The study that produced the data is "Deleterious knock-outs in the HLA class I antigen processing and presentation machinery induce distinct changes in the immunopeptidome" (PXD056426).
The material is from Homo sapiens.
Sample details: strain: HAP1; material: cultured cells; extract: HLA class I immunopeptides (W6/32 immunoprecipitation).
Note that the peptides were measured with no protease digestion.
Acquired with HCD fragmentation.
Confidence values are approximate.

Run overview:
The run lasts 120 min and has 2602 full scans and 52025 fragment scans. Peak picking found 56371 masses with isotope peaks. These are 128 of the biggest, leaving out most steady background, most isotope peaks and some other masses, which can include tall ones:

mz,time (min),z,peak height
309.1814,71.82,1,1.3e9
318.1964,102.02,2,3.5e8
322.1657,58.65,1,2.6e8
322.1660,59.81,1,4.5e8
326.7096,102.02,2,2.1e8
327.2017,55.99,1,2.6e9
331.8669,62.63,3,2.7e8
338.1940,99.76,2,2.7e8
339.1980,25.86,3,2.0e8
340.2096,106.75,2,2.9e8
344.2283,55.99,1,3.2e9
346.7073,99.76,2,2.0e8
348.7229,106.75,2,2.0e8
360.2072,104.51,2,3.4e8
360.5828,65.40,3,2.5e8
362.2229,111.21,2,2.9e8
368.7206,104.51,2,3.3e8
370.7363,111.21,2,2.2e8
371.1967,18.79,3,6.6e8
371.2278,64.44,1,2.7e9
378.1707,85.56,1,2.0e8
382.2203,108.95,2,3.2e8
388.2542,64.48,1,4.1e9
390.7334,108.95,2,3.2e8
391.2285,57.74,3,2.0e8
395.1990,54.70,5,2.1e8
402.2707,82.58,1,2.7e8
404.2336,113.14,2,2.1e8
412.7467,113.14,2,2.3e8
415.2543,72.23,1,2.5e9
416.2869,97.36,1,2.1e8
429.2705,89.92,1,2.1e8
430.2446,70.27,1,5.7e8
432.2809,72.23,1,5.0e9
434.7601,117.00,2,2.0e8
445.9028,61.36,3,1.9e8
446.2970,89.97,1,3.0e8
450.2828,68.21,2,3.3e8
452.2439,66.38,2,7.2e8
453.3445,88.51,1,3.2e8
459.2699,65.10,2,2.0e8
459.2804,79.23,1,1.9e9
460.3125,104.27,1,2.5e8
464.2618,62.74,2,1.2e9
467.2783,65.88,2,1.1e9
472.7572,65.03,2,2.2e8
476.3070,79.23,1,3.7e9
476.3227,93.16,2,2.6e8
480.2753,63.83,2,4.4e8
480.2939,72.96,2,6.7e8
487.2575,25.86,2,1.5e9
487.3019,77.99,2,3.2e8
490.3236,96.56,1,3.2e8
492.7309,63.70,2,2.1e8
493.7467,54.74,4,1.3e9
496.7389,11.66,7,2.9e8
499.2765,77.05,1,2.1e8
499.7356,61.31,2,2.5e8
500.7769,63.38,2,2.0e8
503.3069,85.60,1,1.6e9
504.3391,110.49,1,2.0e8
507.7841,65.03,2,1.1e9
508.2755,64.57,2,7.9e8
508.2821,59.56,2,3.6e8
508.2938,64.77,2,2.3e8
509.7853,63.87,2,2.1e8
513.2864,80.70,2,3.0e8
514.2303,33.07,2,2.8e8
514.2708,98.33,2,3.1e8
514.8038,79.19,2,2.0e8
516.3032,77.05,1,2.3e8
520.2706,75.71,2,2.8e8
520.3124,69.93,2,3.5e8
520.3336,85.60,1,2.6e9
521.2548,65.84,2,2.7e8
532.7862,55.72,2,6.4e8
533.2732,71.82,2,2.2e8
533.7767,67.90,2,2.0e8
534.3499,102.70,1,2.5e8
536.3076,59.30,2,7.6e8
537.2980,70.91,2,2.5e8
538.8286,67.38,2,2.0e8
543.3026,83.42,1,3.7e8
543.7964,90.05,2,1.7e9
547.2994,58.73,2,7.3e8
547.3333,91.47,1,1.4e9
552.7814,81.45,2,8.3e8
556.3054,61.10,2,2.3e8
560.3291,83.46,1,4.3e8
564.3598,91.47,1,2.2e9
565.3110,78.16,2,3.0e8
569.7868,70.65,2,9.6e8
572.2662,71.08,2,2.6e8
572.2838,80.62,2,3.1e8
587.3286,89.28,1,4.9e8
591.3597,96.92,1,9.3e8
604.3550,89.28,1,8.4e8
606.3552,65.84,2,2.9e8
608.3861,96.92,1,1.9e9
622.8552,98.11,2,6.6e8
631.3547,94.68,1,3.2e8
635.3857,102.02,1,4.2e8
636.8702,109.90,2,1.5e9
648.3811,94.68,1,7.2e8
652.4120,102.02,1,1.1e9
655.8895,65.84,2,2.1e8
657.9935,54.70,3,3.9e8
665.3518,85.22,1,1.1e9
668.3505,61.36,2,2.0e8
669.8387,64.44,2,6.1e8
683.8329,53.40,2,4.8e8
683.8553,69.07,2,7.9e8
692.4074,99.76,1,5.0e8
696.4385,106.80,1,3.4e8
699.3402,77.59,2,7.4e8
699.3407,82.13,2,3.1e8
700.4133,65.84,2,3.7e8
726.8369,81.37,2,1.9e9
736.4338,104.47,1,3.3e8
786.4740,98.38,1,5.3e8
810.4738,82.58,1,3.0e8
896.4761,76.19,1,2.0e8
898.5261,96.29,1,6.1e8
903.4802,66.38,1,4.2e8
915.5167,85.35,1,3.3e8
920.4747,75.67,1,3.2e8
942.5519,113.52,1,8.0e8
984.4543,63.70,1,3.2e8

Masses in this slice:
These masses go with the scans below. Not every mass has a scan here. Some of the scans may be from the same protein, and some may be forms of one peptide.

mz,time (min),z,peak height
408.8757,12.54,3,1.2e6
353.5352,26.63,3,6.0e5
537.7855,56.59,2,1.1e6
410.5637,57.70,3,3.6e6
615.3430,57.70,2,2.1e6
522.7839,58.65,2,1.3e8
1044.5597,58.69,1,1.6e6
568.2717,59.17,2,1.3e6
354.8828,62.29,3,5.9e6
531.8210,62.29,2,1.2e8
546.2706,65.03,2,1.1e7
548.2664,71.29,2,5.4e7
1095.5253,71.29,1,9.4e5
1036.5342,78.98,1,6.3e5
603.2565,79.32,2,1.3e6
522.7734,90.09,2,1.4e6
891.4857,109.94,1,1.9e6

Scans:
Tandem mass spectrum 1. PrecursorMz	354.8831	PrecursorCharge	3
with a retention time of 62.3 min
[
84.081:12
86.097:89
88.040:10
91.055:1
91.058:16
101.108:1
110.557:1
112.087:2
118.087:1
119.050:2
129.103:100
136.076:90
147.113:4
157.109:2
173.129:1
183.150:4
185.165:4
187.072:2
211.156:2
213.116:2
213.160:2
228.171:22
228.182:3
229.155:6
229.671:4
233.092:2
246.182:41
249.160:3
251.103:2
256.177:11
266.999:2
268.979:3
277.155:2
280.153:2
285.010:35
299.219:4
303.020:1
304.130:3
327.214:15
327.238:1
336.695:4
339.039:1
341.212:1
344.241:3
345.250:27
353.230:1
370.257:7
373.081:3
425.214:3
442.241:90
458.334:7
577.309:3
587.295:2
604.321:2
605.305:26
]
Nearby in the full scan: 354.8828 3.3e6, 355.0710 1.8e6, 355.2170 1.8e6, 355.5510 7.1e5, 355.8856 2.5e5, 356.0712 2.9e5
Call: RVADYIVKV (99%)
Fragment assignments: immonium K-NH3 84.081, immonium L/I 86.097, immonium D 88.040, immonium K 101.108, immonium R-NH3 112.087, y(1) 118.087, immonium Y 136.076, y(3)++ 173.129, int IV-CO 185.165, int AD 187.072, int IV 213.160, y(2)-H2O 228.171, a(2) 228.182, y(2)-NH3 229.155, y(4)++ 229.671, y(2) 246.182, int YI-CO 249.160, b(2) 256.177, int YI 277.155, a(3) 299.219, b(3) 327.214, y(3)-H2O 327.238, y(3) 345.250, b(4)-NH3 425.214, b(4) 442.241, y(4) 458.334, a(5) 577.309, b(5)-H2O 587.295, b(5) 605.305

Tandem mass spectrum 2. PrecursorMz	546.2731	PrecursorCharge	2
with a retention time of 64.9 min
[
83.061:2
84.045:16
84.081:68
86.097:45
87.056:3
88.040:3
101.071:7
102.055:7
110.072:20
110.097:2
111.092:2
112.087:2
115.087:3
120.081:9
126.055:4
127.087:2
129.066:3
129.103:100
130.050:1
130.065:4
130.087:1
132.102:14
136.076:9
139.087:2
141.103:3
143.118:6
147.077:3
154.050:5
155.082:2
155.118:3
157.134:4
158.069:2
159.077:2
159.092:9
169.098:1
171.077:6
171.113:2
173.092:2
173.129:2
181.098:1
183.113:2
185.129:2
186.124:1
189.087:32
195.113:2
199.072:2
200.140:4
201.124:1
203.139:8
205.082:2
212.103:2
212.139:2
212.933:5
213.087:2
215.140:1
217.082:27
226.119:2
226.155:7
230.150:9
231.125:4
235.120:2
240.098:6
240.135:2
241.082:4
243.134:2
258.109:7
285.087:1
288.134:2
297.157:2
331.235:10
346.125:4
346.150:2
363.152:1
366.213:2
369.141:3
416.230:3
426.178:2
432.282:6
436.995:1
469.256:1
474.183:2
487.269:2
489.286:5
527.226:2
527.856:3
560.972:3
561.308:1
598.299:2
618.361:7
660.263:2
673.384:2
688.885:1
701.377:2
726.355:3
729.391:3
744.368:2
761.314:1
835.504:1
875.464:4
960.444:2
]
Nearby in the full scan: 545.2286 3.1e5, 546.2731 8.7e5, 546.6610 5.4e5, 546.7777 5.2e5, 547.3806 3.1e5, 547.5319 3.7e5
Call: SEEQWTKAL (99%)
Fragment assignments: immonium E-H2O 84.045, immonium K-NH3 84.081, immonium L/I 86.097, immonium Q 101.071, immonium E 102.055, y(1) 132.102, immonium W 159.092, y(2)-H2O 185.129, a(2) 189.087, b(2)-H2O 199.072, y(2) 203.139, b(2) 217.082, y(3) 331.235, b(3) 346.125, int WTK 416.230, y(4) 432.282, b(4) 474.183, int WTKA 487.269, y(5) 618.361, b(5) 660.263, y(6)-NH3 729.391, b(6) 761.314, y(7) 875.464, b(8) 960.444

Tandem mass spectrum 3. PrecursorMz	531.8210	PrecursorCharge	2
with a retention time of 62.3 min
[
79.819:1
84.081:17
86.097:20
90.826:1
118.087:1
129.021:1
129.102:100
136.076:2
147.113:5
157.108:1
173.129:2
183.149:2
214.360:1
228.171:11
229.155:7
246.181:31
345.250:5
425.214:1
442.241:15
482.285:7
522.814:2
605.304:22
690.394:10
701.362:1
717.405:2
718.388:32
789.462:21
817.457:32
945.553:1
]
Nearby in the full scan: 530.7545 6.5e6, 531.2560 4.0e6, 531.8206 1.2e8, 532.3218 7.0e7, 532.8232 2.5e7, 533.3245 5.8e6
The same neutral mass as scan 1, in a different charge state and at about the same time. Recurring here: scan 1's b(4), b(5), y(1), y(2) and y(3).
Call: RVADYIVKV (99%)
Fragment assignments: immonium K-NH3 84.081, immonium L/I 86.097, y(1) 118.087, immonium Y 136.076, y(2)-H2O 228.171, y(2)-NH3 229.155, y(2) 246.181, y(3) 345.250, b(4)-NH3 425.214, b(4) 442.241, p-H2O++ 522.814, b(5) 605.304, a(6) 690.394, b(6)-NH3 701.362, b(6) 718.388, a(7) 789.462, b(7) 817.457, b(8) 945.553

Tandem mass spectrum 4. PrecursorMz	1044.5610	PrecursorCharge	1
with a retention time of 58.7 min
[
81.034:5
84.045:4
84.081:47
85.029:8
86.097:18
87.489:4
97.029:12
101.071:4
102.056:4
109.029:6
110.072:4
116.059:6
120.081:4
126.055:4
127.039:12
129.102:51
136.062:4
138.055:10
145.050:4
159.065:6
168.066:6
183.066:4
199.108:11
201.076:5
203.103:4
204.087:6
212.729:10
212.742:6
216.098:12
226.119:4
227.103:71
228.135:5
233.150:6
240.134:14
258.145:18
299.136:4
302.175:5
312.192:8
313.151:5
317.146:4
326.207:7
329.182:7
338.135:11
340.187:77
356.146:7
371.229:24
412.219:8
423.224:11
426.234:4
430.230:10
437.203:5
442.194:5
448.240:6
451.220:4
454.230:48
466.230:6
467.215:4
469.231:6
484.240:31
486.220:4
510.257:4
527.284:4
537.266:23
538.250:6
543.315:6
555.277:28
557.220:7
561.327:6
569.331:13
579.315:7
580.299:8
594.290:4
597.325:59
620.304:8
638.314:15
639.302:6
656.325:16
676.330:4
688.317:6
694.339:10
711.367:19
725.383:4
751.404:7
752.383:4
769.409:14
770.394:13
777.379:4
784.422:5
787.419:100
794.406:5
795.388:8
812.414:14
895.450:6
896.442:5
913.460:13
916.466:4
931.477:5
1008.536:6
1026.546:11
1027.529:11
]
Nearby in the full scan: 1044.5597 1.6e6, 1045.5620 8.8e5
Call: KEPEINTTL (99%)
Fragment assignments: immonium E-H2O 84.045, immonium K-NH3 84.081, immonium L/I 86.097, immonium E 102.056, y(2) 233.150, b(2) 258.145, int NTT-H2O 299.136, int NTT 317.146, int INT 329.182, int EPE-H2O 338.135, int PEI 340.187, int EPE 356.146, y(4)-H2O 430.230, y(4) 448.240, int PEIN 454.230, b(4)-H2O 466.230, b(4)-NH3 467.215, int EPEI 469.231, b(4) 484.240, y(5)-H2O 543.315, int PEINT 555.277, y(5) 561.327, a(5) 569.331, b(5)-H2O 579.315, b(5)-NH3 580.299, b(5) 597.325, int PEINTT 656.325, b(6)-NH3 694.339, b(6) 711.367, y(7)-H2O 769.409, y(7)-NH3 770.394, a(7) 784.422, y(7) 787.419, b(7)-H2O 794.406, b(7)-NH3 795.388, b(7) 812.414, b(8)-H2O 895.450, b(8)-NH3 896.442, b(8) 913.460, y(8) 916.466, p-H2O 1026.546, p-NH3 1027.529

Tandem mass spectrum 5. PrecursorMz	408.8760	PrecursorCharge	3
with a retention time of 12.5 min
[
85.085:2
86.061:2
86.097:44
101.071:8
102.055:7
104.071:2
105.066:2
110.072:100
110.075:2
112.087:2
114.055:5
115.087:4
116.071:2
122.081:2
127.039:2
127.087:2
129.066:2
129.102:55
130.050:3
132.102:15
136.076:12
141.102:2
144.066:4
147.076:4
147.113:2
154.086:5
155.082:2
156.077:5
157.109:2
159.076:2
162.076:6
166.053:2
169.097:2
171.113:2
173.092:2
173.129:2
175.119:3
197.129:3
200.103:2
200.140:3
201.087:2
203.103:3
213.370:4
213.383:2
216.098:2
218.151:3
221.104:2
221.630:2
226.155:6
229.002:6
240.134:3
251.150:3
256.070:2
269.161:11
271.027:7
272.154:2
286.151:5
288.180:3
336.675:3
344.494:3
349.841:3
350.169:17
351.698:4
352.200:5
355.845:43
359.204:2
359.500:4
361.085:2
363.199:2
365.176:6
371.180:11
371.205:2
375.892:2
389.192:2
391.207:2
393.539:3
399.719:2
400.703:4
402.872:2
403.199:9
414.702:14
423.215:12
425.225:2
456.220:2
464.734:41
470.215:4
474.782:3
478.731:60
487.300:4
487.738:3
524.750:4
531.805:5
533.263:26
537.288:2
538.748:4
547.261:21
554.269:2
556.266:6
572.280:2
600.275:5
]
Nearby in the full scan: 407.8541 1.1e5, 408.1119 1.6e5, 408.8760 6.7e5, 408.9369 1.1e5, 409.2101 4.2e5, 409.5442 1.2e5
Call: REREEQQHL (99%)
Fragment assignments: immonium L/I 86.097, immonium Q 101.071, immonium E 102.055, immonium H 110.072, immonium R-NH3 112.087, y(1) 132.102, b(3)++ 221.630, y(2)-H2O 251.150, y(2) 269.161, b(2) 286.151, p-H2O+++ 402.872, p-NH3+++ 403.199, b(6)++ 414.702, b(3)-NH3 425.225, b(7)-NH3++ 470.215, b(7)++ 478.731, b(8)-NH3++ 538.748, b(8)++ 547.261, b(4)-NH3 554.269

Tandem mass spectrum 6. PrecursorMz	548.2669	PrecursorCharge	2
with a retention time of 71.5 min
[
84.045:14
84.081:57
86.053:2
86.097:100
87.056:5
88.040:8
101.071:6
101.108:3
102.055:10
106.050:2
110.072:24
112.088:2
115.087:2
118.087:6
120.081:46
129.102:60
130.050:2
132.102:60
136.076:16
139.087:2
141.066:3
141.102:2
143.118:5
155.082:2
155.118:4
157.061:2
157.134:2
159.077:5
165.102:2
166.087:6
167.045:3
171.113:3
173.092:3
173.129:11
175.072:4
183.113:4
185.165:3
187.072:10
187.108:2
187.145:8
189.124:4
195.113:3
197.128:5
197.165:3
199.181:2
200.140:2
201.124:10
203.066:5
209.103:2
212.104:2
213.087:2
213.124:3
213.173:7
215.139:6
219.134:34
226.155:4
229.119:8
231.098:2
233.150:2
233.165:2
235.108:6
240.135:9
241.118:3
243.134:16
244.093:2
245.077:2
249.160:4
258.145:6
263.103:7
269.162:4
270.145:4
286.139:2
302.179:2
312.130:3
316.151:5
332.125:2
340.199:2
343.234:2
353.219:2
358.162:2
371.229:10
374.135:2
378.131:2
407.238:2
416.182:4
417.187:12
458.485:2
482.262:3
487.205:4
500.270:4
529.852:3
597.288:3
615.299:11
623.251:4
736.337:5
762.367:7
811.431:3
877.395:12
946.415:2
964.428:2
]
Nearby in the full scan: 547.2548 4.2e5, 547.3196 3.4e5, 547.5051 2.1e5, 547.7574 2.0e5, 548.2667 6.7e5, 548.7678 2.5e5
Call: KEIEDFDSL (99%)
Fragment assignments: immonium E-H2O 84.045, immonium K-NH3 84.081, immonium L/I 86.097, immonium D 88.040, a(1) 101.108, immonium E 102.055, immonium F 120.081, y(1) 132.102, int DS-CO 175.072, y(2)-H2O 201.124, int DS 203.066, int EI-CO 215.139, y(2) 219.134, int DF-CO 235.108, b(2)-H2O 240.135, b(2)-NH3 241.118, int EI 243.134, int ED 245.077, b(2) 258.145, int DF 263.103, y(3)-H2O 316.151, a(3) 343.234, b(3)-H2O 353.219, int IED 358.162, b(3) 371.229, int DFD 378.131, b(4)-H2O 482.262, int EIED 487.205, b(4) 500.270, b(5)-H2O 597.288, b(5) 615.299, b(6) 762.367, b(7) 877.395, b(8)-H2O 946.415, b(8) 964.428

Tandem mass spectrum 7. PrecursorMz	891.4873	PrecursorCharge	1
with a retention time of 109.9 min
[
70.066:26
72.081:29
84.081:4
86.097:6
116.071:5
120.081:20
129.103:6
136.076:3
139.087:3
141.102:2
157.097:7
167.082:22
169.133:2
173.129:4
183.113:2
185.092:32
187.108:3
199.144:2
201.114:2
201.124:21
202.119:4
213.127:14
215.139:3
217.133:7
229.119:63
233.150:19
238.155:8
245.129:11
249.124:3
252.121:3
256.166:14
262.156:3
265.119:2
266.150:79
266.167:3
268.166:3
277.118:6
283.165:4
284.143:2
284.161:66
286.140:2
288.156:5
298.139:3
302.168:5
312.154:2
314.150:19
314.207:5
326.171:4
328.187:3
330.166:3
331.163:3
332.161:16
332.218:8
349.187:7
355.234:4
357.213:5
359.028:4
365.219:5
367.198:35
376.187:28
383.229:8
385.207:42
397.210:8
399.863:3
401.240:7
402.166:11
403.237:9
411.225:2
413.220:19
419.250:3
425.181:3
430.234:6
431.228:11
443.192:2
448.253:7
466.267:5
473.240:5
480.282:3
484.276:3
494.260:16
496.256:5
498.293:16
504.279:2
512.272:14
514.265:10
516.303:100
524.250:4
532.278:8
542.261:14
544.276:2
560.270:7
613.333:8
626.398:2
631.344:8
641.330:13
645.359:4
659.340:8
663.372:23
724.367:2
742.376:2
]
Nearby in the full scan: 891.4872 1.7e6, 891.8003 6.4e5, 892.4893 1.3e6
Call: VEFPSVTL (99%)
Fragment assignments: immonium P 70.066, immonium V 72.081, immonium L/I 86.097, immonium F 120.081, a(2) 201.124, y(2)-H2O 215.139, b(2) 229.119, y(2) 233.150, int PSV-H2O 266.150, int PSV 284.161, int SVT 288.156, int FPS-H2O 314.150, y(3)-H2O 314.207, int FPS 332.161, y(3) 332.218, b(3) 376.187, int PSVT 385.207, y(4)-H2O 401.240, y(4) 419.250, int FPSV 431.228, b(4) 473.240, y(5)-H2O 498.293, y(5) 516.303, a(5) 532.278, b(5)-H2O 542.261, b(5) 560.270, a(6) 631.344, b(6)-H2O 641.330, y(6)-H2O 645.359, b(6) 659.340, y(6) 663.372, b(7)-H2O 742.376

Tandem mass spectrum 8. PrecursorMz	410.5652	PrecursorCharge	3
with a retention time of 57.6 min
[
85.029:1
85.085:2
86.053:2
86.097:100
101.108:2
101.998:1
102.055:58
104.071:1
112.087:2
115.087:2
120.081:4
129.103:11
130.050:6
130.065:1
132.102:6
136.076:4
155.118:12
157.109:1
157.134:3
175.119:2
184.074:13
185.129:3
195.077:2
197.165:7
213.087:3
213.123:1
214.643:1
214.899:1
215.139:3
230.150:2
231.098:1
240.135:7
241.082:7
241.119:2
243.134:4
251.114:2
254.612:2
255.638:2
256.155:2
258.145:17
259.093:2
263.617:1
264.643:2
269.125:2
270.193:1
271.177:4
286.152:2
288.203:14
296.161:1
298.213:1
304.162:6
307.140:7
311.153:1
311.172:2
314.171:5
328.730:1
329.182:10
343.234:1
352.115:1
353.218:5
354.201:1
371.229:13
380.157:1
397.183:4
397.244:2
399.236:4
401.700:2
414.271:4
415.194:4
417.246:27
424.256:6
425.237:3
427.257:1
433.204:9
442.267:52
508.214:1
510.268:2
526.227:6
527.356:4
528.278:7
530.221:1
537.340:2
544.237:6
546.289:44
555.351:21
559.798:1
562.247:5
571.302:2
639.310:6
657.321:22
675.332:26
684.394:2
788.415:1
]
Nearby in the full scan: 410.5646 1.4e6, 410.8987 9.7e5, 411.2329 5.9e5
Call: KELALEEERL (99%)
Fragment assignments: immonium L/I 86.097, a(1) 101.108, immonium E 102.055, immonium R-NH3 112.087, y(1) 132.102, int LA-CO 157.134, int LA 185.129, b(4)-NH3++ 213.123, int EL-CO 215.139, a(2) 230.150, int EE-CO 231.098, b(2)-H2O 240.135, int EE-H2O 241.082, b(2)-NH3 241.119, int EL 243.134, b(2) 258.145, int EE 259.093, y(4)-H2O++ 264.643, y(2)-H2O 270.193, y(2)-NH3 271.177, int ER 286.152, y(2) 288.203, int ELA-H2O 296.161, int LAL 298.213, int ELA 314.171, a(3) 343.234, b(3)-H2O 353.218, b(3)-NH3 354.201, b(3) 371.229, int EER-H2O 397.183, y(3)-H2O 399.236, a(4) 414.271, int EER 415.194, y(3) 417.246, b(4)-H2O 424.256, b(4)-NH3 425.237, int ELAL 427.257, b(4) 442.267, a(5) 527.356, y(4)-H2O 528.278, b(5)-H2O 537.340, int EEER 544.237, y(4) 546.289, b(5) 555.351, y(5)-H2O 657.321, y(5) 675.332, b(6) 684.394, y(6) 788.415

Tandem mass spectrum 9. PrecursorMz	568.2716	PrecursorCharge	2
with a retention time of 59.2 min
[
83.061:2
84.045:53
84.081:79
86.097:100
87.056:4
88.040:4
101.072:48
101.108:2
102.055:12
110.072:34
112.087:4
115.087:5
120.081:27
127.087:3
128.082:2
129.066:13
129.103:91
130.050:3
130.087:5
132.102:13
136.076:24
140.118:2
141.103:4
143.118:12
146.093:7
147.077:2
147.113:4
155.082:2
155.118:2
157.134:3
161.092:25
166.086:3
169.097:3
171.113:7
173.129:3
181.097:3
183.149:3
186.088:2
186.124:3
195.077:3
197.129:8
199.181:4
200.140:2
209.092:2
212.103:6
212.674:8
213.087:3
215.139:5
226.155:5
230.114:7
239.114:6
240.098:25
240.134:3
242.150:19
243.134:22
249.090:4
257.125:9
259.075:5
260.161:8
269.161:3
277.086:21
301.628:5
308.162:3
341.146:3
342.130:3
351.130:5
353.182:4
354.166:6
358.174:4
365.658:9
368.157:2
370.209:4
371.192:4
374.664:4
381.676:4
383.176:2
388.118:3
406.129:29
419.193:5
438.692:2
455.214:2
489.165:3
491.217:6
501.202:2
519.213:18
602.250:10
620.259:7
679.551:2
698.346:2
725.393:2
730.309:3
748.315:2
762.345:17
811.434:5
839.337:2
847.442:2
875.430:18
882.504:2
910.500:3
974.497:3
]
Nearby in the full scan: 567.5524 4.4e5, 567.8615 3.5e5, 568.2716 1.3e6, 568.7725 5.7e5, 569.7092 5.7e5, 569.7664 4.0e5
Call: M(+15.99)EEITQQQL (99%)
Fragment assignments: immonium E-H2O 84.045, immonium L/I 86.097, immonium Q 101.072, immonium E 102.055, y(1) 132.102, b(2)-CH4SO 213.087, y(2)-H2O 242.150, y(2)-NH3 243.134, a(2) 249.090, b(2)-H2O 259.075, y(2) 260.161, b(2) 277.086, b(3)-CH4SO 342.130, int TQQ 358.174, y(3)-H2O 370.209, y(3)-NH3 371.192, b(3)-H2O 388.118, b(3) 406.129, b(4)-CH4SO 455.214, a(4) 491.217, b(4)-H2O 501.202, b(4) 519.213, b(5)-H2O 602.250, b(5) 620.259, b(6)-H2O 730.309, b(6) 748.315

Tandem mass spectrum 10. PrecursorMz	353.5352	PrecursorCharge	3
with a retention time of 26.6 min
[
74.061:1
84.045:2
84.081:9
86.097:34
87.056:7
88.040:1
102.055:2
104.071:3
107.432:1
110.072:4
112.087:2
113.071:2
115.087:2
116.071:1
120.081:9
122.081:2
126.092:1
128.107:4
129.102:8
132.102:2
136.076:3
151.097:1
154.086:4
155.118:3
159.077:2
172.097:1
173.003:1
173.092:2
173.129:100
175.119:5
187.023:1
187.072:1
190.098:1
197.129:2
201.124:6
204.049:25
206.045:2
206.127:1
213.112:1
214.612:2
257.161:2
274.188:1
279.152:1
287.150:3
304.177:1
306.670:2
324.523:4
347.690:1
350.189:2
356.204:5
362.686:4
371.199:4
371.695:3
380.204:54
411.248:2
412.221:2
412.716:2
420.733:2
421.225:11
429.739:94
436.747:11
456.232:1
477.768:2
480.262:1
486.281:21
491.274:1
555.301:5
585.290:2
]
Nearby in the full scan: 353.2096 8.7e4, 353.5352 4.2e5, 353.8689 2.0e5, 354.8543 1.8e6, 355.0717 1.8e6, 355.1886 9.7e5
Call: SLFRGSHRV (99%)
Fragment assignments: immonium L/I 86.097, immonium H 110.072, immonium R-NH3 112.087, immonium F 120.081, a(2) 173.129, b(2) 201.124, y(3)++ 206.127, y(2)-NH3 257.161, y(2) 274.188, int FR 304.177, y(8)+++ 324.523, y(6)-NH3++ 347.690, y(6)++ 356.204, y(3) 411.248, y(7)-H2O++ 420.733, y(7)-NH3++ 421.225, y(7)++ 429.739, y(8)-NH3++ 477.768, y(8)++ 486.281, y(5) 555.301

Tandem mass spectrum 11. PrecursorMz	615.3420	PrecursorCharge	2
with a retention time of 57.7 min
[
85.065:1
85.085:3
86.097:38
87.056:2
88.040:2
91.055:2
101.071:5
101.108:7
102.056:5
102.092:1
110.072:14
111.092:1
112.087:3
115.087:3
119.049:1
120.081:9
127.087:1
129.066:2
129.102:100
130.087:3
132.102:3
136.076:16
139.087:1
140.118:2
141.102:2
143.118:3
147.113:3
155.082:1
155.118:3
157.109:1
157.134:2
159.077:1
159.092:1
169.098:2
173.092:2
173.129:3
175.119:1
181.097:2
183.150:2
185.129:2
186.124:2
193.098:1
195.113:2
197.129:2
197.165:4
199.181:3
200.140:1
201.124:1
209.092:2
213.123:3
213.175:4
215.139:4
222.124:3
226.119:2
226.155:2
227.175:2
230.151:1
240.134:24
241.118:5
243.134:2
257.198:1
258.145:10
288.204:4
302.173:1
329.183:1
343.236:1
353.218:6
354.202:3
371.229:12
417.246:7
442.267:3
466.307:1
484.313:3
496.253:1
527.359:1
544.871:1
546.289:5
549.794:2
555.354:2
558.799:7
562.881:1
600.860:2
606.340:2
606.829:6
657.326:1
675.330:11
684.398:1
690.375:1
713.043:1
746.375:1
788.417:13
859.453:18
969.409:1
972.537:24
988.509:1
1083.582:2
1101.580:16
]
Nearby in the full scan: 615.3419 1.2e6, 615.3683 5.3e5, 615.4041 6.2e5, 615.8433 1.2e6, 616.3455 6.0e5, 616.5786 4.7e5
Same neutral mass as scan 8, at another charge and at about the same time. Recurring here: that scan's b(5), b(6), y(1), y(2), y(3), y(4), y(5) and y(6).
Call: KELALEEERL (99%)
Fragment assignments: immonium L/I 86.097, a(1) 101.108, immonium E 102.056, immonium R-NH3 112.087, y(1) 132.102, int LA-CO 157.134, int LA 185.129, int EL-CO 215.139, a(2) 230.151, b(2)-H2O 240.134, b(2)-NH3 241.118, int EL 243.134, b(2) 258.145, y(2) 288.204, a(3) 343.236, b(3)-H2O 353.218, b(3)-NH3 354.202, b(3) 371.229, y(3) 417.246, b(4) 442.267, a(5) 527.359, y(4) 546.289, b(9)++ 549.794, b(5) 555.354, p-H2O++ 606.340, p-NH3++ 606.829, y(5)-H2O 657.326, y(5) 675.330, b(6) 684.398, y(6) 788.417, y(7) 859.453, y(8) 972.537, y(9) 1101.580

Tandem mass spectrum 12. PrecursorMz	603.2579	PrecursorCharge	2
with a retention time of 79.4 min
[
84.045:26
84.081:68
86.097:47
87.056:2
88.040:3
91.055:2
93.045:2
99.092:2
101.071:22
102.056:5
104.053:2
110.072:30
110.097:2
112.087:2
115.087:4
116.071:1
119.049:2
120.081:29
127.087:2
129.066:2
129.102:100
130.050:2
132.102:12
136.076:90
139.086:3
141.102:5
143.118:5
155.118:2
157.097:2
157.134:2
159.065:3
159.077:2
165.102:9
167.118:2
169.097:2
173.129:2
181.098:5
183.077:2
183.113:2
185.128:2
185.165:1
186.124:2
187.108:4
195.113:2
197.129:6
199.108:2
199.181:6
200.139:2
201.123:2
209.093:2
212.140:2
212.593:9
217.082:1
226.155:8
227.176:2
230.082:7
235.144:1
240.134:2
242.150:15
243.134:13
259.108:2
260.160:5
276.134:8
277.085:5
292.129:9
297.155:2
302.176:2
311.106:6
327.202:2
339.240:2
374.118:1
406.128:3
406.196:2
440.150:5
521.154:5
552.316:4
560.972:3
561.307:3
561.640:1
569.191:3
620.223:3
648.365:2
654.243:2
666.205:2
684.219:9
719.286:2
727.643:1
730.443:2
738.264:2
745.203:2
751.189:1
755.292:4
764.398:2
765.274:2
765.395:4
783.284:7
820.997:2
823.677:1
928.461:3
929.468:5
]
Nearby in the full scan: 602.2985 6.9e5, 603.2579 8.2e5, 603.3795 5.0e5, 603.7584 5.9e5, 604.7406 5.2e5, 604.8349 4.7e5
Call: YM(+15.99)EEDVYQL (99%)
Fragment assignments: immonium E-H2O 84.045, immonium L/I 86.097, immonium D 88.040, immonium Q 101.071, immonium E 102.056, immonium M 104.053, y(1) 132.102, immonium Y 136.076, y(2)-H2O 242.150, y(2)-NH3 243.134, y(2) 260.160, b(2) 311.106, int EED 374.118, int M(+15.99)EE 406.128, y(3)-NH3 406.196, b(3) 440.150, int M(+15.99)EED 521.154, b(4) 569.191, b(5)-CH4SO 620.223, b(5)-H2O 666.205, b(5) 684.219, b(6)-CH4SO 719.286, a(6) 755.292, b(6)-H2O 765.274, b(6) 783.284

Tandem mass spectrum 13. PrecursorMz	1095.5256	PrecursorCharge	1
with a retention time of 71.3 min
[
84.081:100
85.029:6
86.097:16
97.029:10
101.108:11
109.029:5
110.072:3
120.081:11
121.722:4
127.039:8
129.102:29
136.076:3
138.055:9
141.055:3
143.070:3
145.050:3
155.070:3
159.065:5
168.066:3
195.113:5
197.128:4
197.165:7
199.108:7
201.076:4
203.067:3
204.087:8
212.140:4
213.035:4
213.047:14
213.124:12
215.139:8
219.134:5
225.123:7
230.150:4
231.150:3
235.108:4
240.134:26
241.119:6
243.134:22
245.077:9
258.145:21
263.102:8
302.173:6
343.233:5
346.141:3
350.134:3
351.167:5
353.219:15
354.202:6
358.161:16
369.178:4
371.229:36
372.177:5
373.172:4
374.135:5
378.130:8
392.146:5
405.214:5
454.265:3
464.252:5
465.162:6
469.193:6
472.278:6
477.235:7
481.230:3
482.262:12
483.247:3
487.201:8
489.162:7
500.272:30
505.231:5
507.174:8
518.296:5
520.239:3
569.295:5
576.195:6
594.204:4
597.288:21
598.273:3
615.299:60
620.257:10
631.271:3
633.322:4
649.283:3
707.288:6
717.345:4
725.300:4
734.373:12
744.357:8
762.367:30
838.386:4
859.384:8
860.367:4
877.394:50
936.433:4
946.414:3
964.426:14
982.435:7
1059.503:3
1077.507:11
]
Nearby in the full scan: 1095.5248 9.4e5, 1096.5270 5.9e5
Same neutral mass as scan 6, in a different charge state and at about the same time. Shared peaks include that scan's b(2), b(3), b(4), b(5), b(6), b(7), b(8) and y(2).
Call: KEIEDFDSL (99%)
Fragment assignments: immonium K-NH3 84.081, immonium L/I 86.097, a(1) 101.108, immonium F 120.081, y(2) 219.134, a(2) 230.150, b(2) 258.145, a(3) 343.233, int FDS 350.134, int IED 358.161, b(3) 371.229, int EIE 372.177, int EDF-H2O 374.135, int DFD 378.130, int EDF 392.146, int DFDS 465.162, a(4) 472.278, y(4) 481.230, b(4)-H2O 482.262, b(4)-NH3 483.247, int EIED 487.201, b(4) 500.272, int IEDF 505.231, int EDFD 507.174, b(5)-H2O 597.288, b(5)-NH3 598.273, b(5) 615.299, y(6)-H2O 707.288, y(6) 725.300, a(6) 734.373, b(6)-H2O 744.357, b(6) 762.367, y(7) 838.386, b(7)-H2O 859.384, b(7)-NH3 860.367, b(7) 877.394, a(8) 936.433, b(8)-H2O 946.414, b(8) 964.426, p-H2O 1077.507

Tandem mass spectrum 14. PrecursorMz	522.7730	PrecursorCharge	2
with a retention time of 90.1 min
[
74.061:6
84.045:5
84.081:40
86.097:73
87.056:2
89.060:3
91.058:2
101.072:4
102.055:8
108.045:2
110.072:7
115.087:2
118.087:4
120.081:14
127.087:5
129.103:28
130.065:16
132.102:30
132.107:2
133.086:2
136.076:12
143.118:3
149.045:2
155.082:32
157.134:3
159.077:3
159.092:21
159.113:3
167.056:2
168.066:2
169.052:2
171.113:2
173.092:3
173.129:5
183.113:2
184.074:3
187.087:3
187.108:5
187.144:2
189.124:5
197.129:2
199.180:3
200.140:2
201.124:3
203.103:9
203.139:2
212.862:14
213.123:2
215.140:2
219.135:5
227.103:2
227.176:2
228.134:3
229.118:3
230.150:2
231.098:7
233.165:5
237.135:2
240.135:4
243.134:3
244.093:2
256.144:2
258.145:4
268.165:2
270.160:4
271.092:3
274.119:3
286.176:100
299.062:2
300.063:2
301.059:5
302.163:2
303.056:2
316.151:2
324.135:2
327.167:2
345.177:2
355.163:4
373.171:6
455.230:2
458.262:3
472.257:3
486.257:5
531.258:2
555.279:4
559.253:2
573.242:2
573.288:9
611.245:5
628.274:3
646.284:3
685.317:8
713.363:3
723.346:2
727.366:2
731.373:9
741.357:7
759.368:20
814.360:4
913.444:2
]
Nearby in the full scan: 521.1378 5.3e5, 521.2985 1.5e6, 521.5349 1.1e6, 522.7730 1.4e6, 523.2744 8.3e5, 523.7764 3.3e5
Call: KEDLSWPGL (99%)
Fragment assignments: immonium E-H2O 84.045, immonium K-NH3 84.081, immonium L/I 86.097, immonium E 102.055, int PG-CO 127.087, y(1) 132.102, int PG 155.082, immonium W 159.092, y(2)-H2O 171.113, int LS-CO 173.129, int LS-H2O 183.113, y(2) 189.124, int LS 201.124, int DL 229.118, a(2) 230.150, b(2)-H2O 240.135, b(2) 258.145, y(3)-H2O 268.165, int SW 274.119, y(3) 286.176, int DLS 316.151, a(3) 345.177, b(3)-H2O 355.163, b(3) 373.171, a(4) 458.262, y(4) 472.257, b(4) 486.257, b(5)-H2O 555.279, b(5) 573.288, a(6) 731.373, b(6)-H2O 741.357, b(6) 759.368, b(8) 913.444

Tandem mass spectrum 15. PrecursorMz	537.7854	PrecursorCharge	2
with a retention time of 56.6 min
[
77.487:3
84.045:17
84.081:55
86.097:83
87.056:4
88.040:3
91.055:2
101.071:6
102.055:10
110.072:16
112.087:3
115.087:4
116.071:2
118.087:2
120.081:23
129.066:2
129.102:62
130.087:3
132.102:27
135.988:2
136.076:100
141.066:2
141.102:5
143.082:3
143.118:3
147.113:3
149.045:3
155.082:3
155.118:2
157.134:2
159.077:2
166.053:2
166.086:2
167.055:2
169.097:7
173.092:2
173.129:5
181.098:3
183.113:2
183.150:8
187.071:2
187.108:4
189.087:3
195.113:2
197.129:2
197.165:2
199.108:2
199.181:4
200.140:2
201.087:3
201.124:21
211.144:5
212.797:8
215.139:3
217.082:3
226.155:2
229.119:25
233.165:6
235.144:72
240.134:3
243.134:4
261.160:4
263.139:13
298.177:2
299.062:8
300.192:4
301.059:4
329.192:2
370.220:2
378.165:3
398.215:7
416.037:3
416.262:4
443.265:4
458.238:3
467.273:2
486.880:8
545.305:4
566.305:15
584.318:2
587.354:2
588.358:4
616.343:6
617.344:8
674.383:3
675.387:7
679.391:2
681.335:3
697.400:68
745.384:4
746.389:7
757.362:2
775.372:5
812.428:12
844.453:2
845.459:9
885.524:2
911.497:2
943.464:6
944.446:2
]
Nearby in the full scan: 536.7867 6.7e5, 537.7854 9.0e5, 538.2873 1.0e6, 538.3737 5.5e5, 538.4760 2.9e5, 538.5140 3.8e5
Call: YVDPRGSPAL (70%); alternatively something else (30%)
Fragment assignments: immonium L/I 86.097, immonium D 88.040, immonium R-NH3 112.087, y(1) 132.102, immonium Y 136.076, int PA-CO 141.102, int PA 169.097, a(2) 235.144, b(2) 263.139, y(3) 300.192, b(3) 378.165, int PRGS 398.215, int PRGSPA 566.305, y(7)-H2O 679.391, y(7) 697.400, b(7)-H2O 757.362, b(7) 775.372, y(8) 812.428, y(9) 911.497, b(9) 943.464

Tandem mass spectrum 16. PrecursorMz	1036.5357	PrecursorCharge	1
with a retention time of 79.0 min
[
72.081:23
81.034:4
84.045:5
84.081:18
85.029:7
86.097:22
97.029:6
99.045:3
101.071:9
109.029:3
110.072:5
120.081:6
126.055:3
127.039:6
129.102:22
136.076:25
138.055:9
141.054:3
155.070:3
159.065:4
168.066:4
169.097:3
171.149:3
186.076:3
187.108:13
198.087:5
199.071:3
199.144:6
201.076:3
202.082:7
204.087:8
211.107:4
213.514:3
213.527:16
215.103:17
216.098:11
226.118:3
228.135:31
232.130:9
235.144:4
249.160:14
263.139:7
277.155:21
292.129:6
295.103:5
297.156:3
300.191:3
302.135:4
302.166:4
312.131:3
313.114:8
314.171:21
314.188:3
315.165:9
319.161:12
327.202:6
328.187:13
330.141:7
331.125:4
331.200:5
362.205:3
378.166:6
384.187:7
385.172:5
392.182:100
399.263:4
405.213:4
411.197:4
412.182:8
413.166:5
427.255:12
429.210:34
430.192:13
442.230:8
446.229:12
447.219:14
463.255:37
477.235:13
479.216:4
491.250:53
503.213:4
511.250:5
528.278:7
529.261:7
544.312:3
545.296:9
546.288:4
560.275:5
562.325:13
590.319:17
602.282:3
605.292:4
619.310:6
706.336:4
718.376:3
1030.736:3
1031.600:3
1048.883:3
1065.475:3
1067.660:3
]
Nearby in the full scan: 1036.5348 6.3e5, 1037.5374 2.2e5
Call: YLDVVQSNV (99%)
Fragment assignments: immonium V 72.081, immonium Q-NH3 84.045, immonium L/I 86.097, immonium Q 101.071, immonium Y 136.076, y(2) 232.130, a(2) 249.160, b(2) 277.155, int VQS-H2O 297.156, int QSN-H2O 312.131, int DVV 314.171, int VQS 315.165, y(3) 319.161, int VVQ 327.202, int LDV 328.187, int QSN 330.141, b(3) 392.182, int LDVV 427.255, y(4)-H2O 429.210, y(4)-NH3 430.192, int DVVQ 442.230, y(4) 447.219, a(4) 463.255, b(4) 491.250, y(5)-H2O 528.278, y(5)-NH3 529.261, y(5) 546.288, a(5) 562.325, b(5) 590.319, b(6) 718.376

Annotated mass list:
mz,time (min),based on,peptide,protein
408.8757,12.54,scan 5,REREEQQHL,MTCL2
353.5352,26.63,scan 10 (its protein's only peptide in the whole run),SLFRGSHRV,MRPS18B (rests on one peptide)
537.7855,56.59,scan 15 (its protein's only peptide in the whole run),YVDPRGSPAL (uncertain),"ZC3H7B, if the peptide is right (rests on one peptide)"
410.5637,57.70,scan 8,KELALEEERL,BECN1
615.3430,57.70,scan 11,KELALEEERL,BECN1
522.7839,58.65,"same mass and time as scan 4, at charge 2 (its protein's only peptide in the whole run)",KEPEINTTL,MICU2 (rests on one peptide)
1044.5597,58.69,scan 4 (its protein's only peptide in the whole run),KEPEINTTL,MICU2 (rests on one peptide)
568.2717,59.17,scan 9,M(+15.99)EEITQQQL,MTOR
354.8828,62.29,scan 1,RVADYIVKV,SLC10A4
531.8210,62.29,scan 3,RVADYIVKV,SLC10A4
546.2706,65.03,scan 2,SEEQWTKAL,BECN1
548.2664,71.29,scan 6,KEIEDFDSL,RANGAP1
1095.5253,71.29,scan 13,KEIEDFDSL,RANGAP1
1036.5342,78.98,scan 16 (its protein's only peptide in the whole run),YLDVVQSNV,UEVLD (rests on one peptide)
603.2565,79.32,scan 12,YM(+15.99)EEDVYQL,MTCL2
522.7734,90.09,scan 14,KEDLSWPGL,ATP6AP2
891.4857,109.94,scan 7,VEFPSVTL,CLSTN1

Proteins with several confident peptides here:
- Scans 2, 8 and 11: 2 peptides of Beclin-1 (BECN1, Q14457). These scans cover residues 185-194 and 421-429 of its 450 residues.
- Scans 5 and 12: 2 peptides of Microtubule cross-linking factor 2 (MTCL2, O94964). These scans cover residues 246-254 and 1052-1060 of its 1661 residues.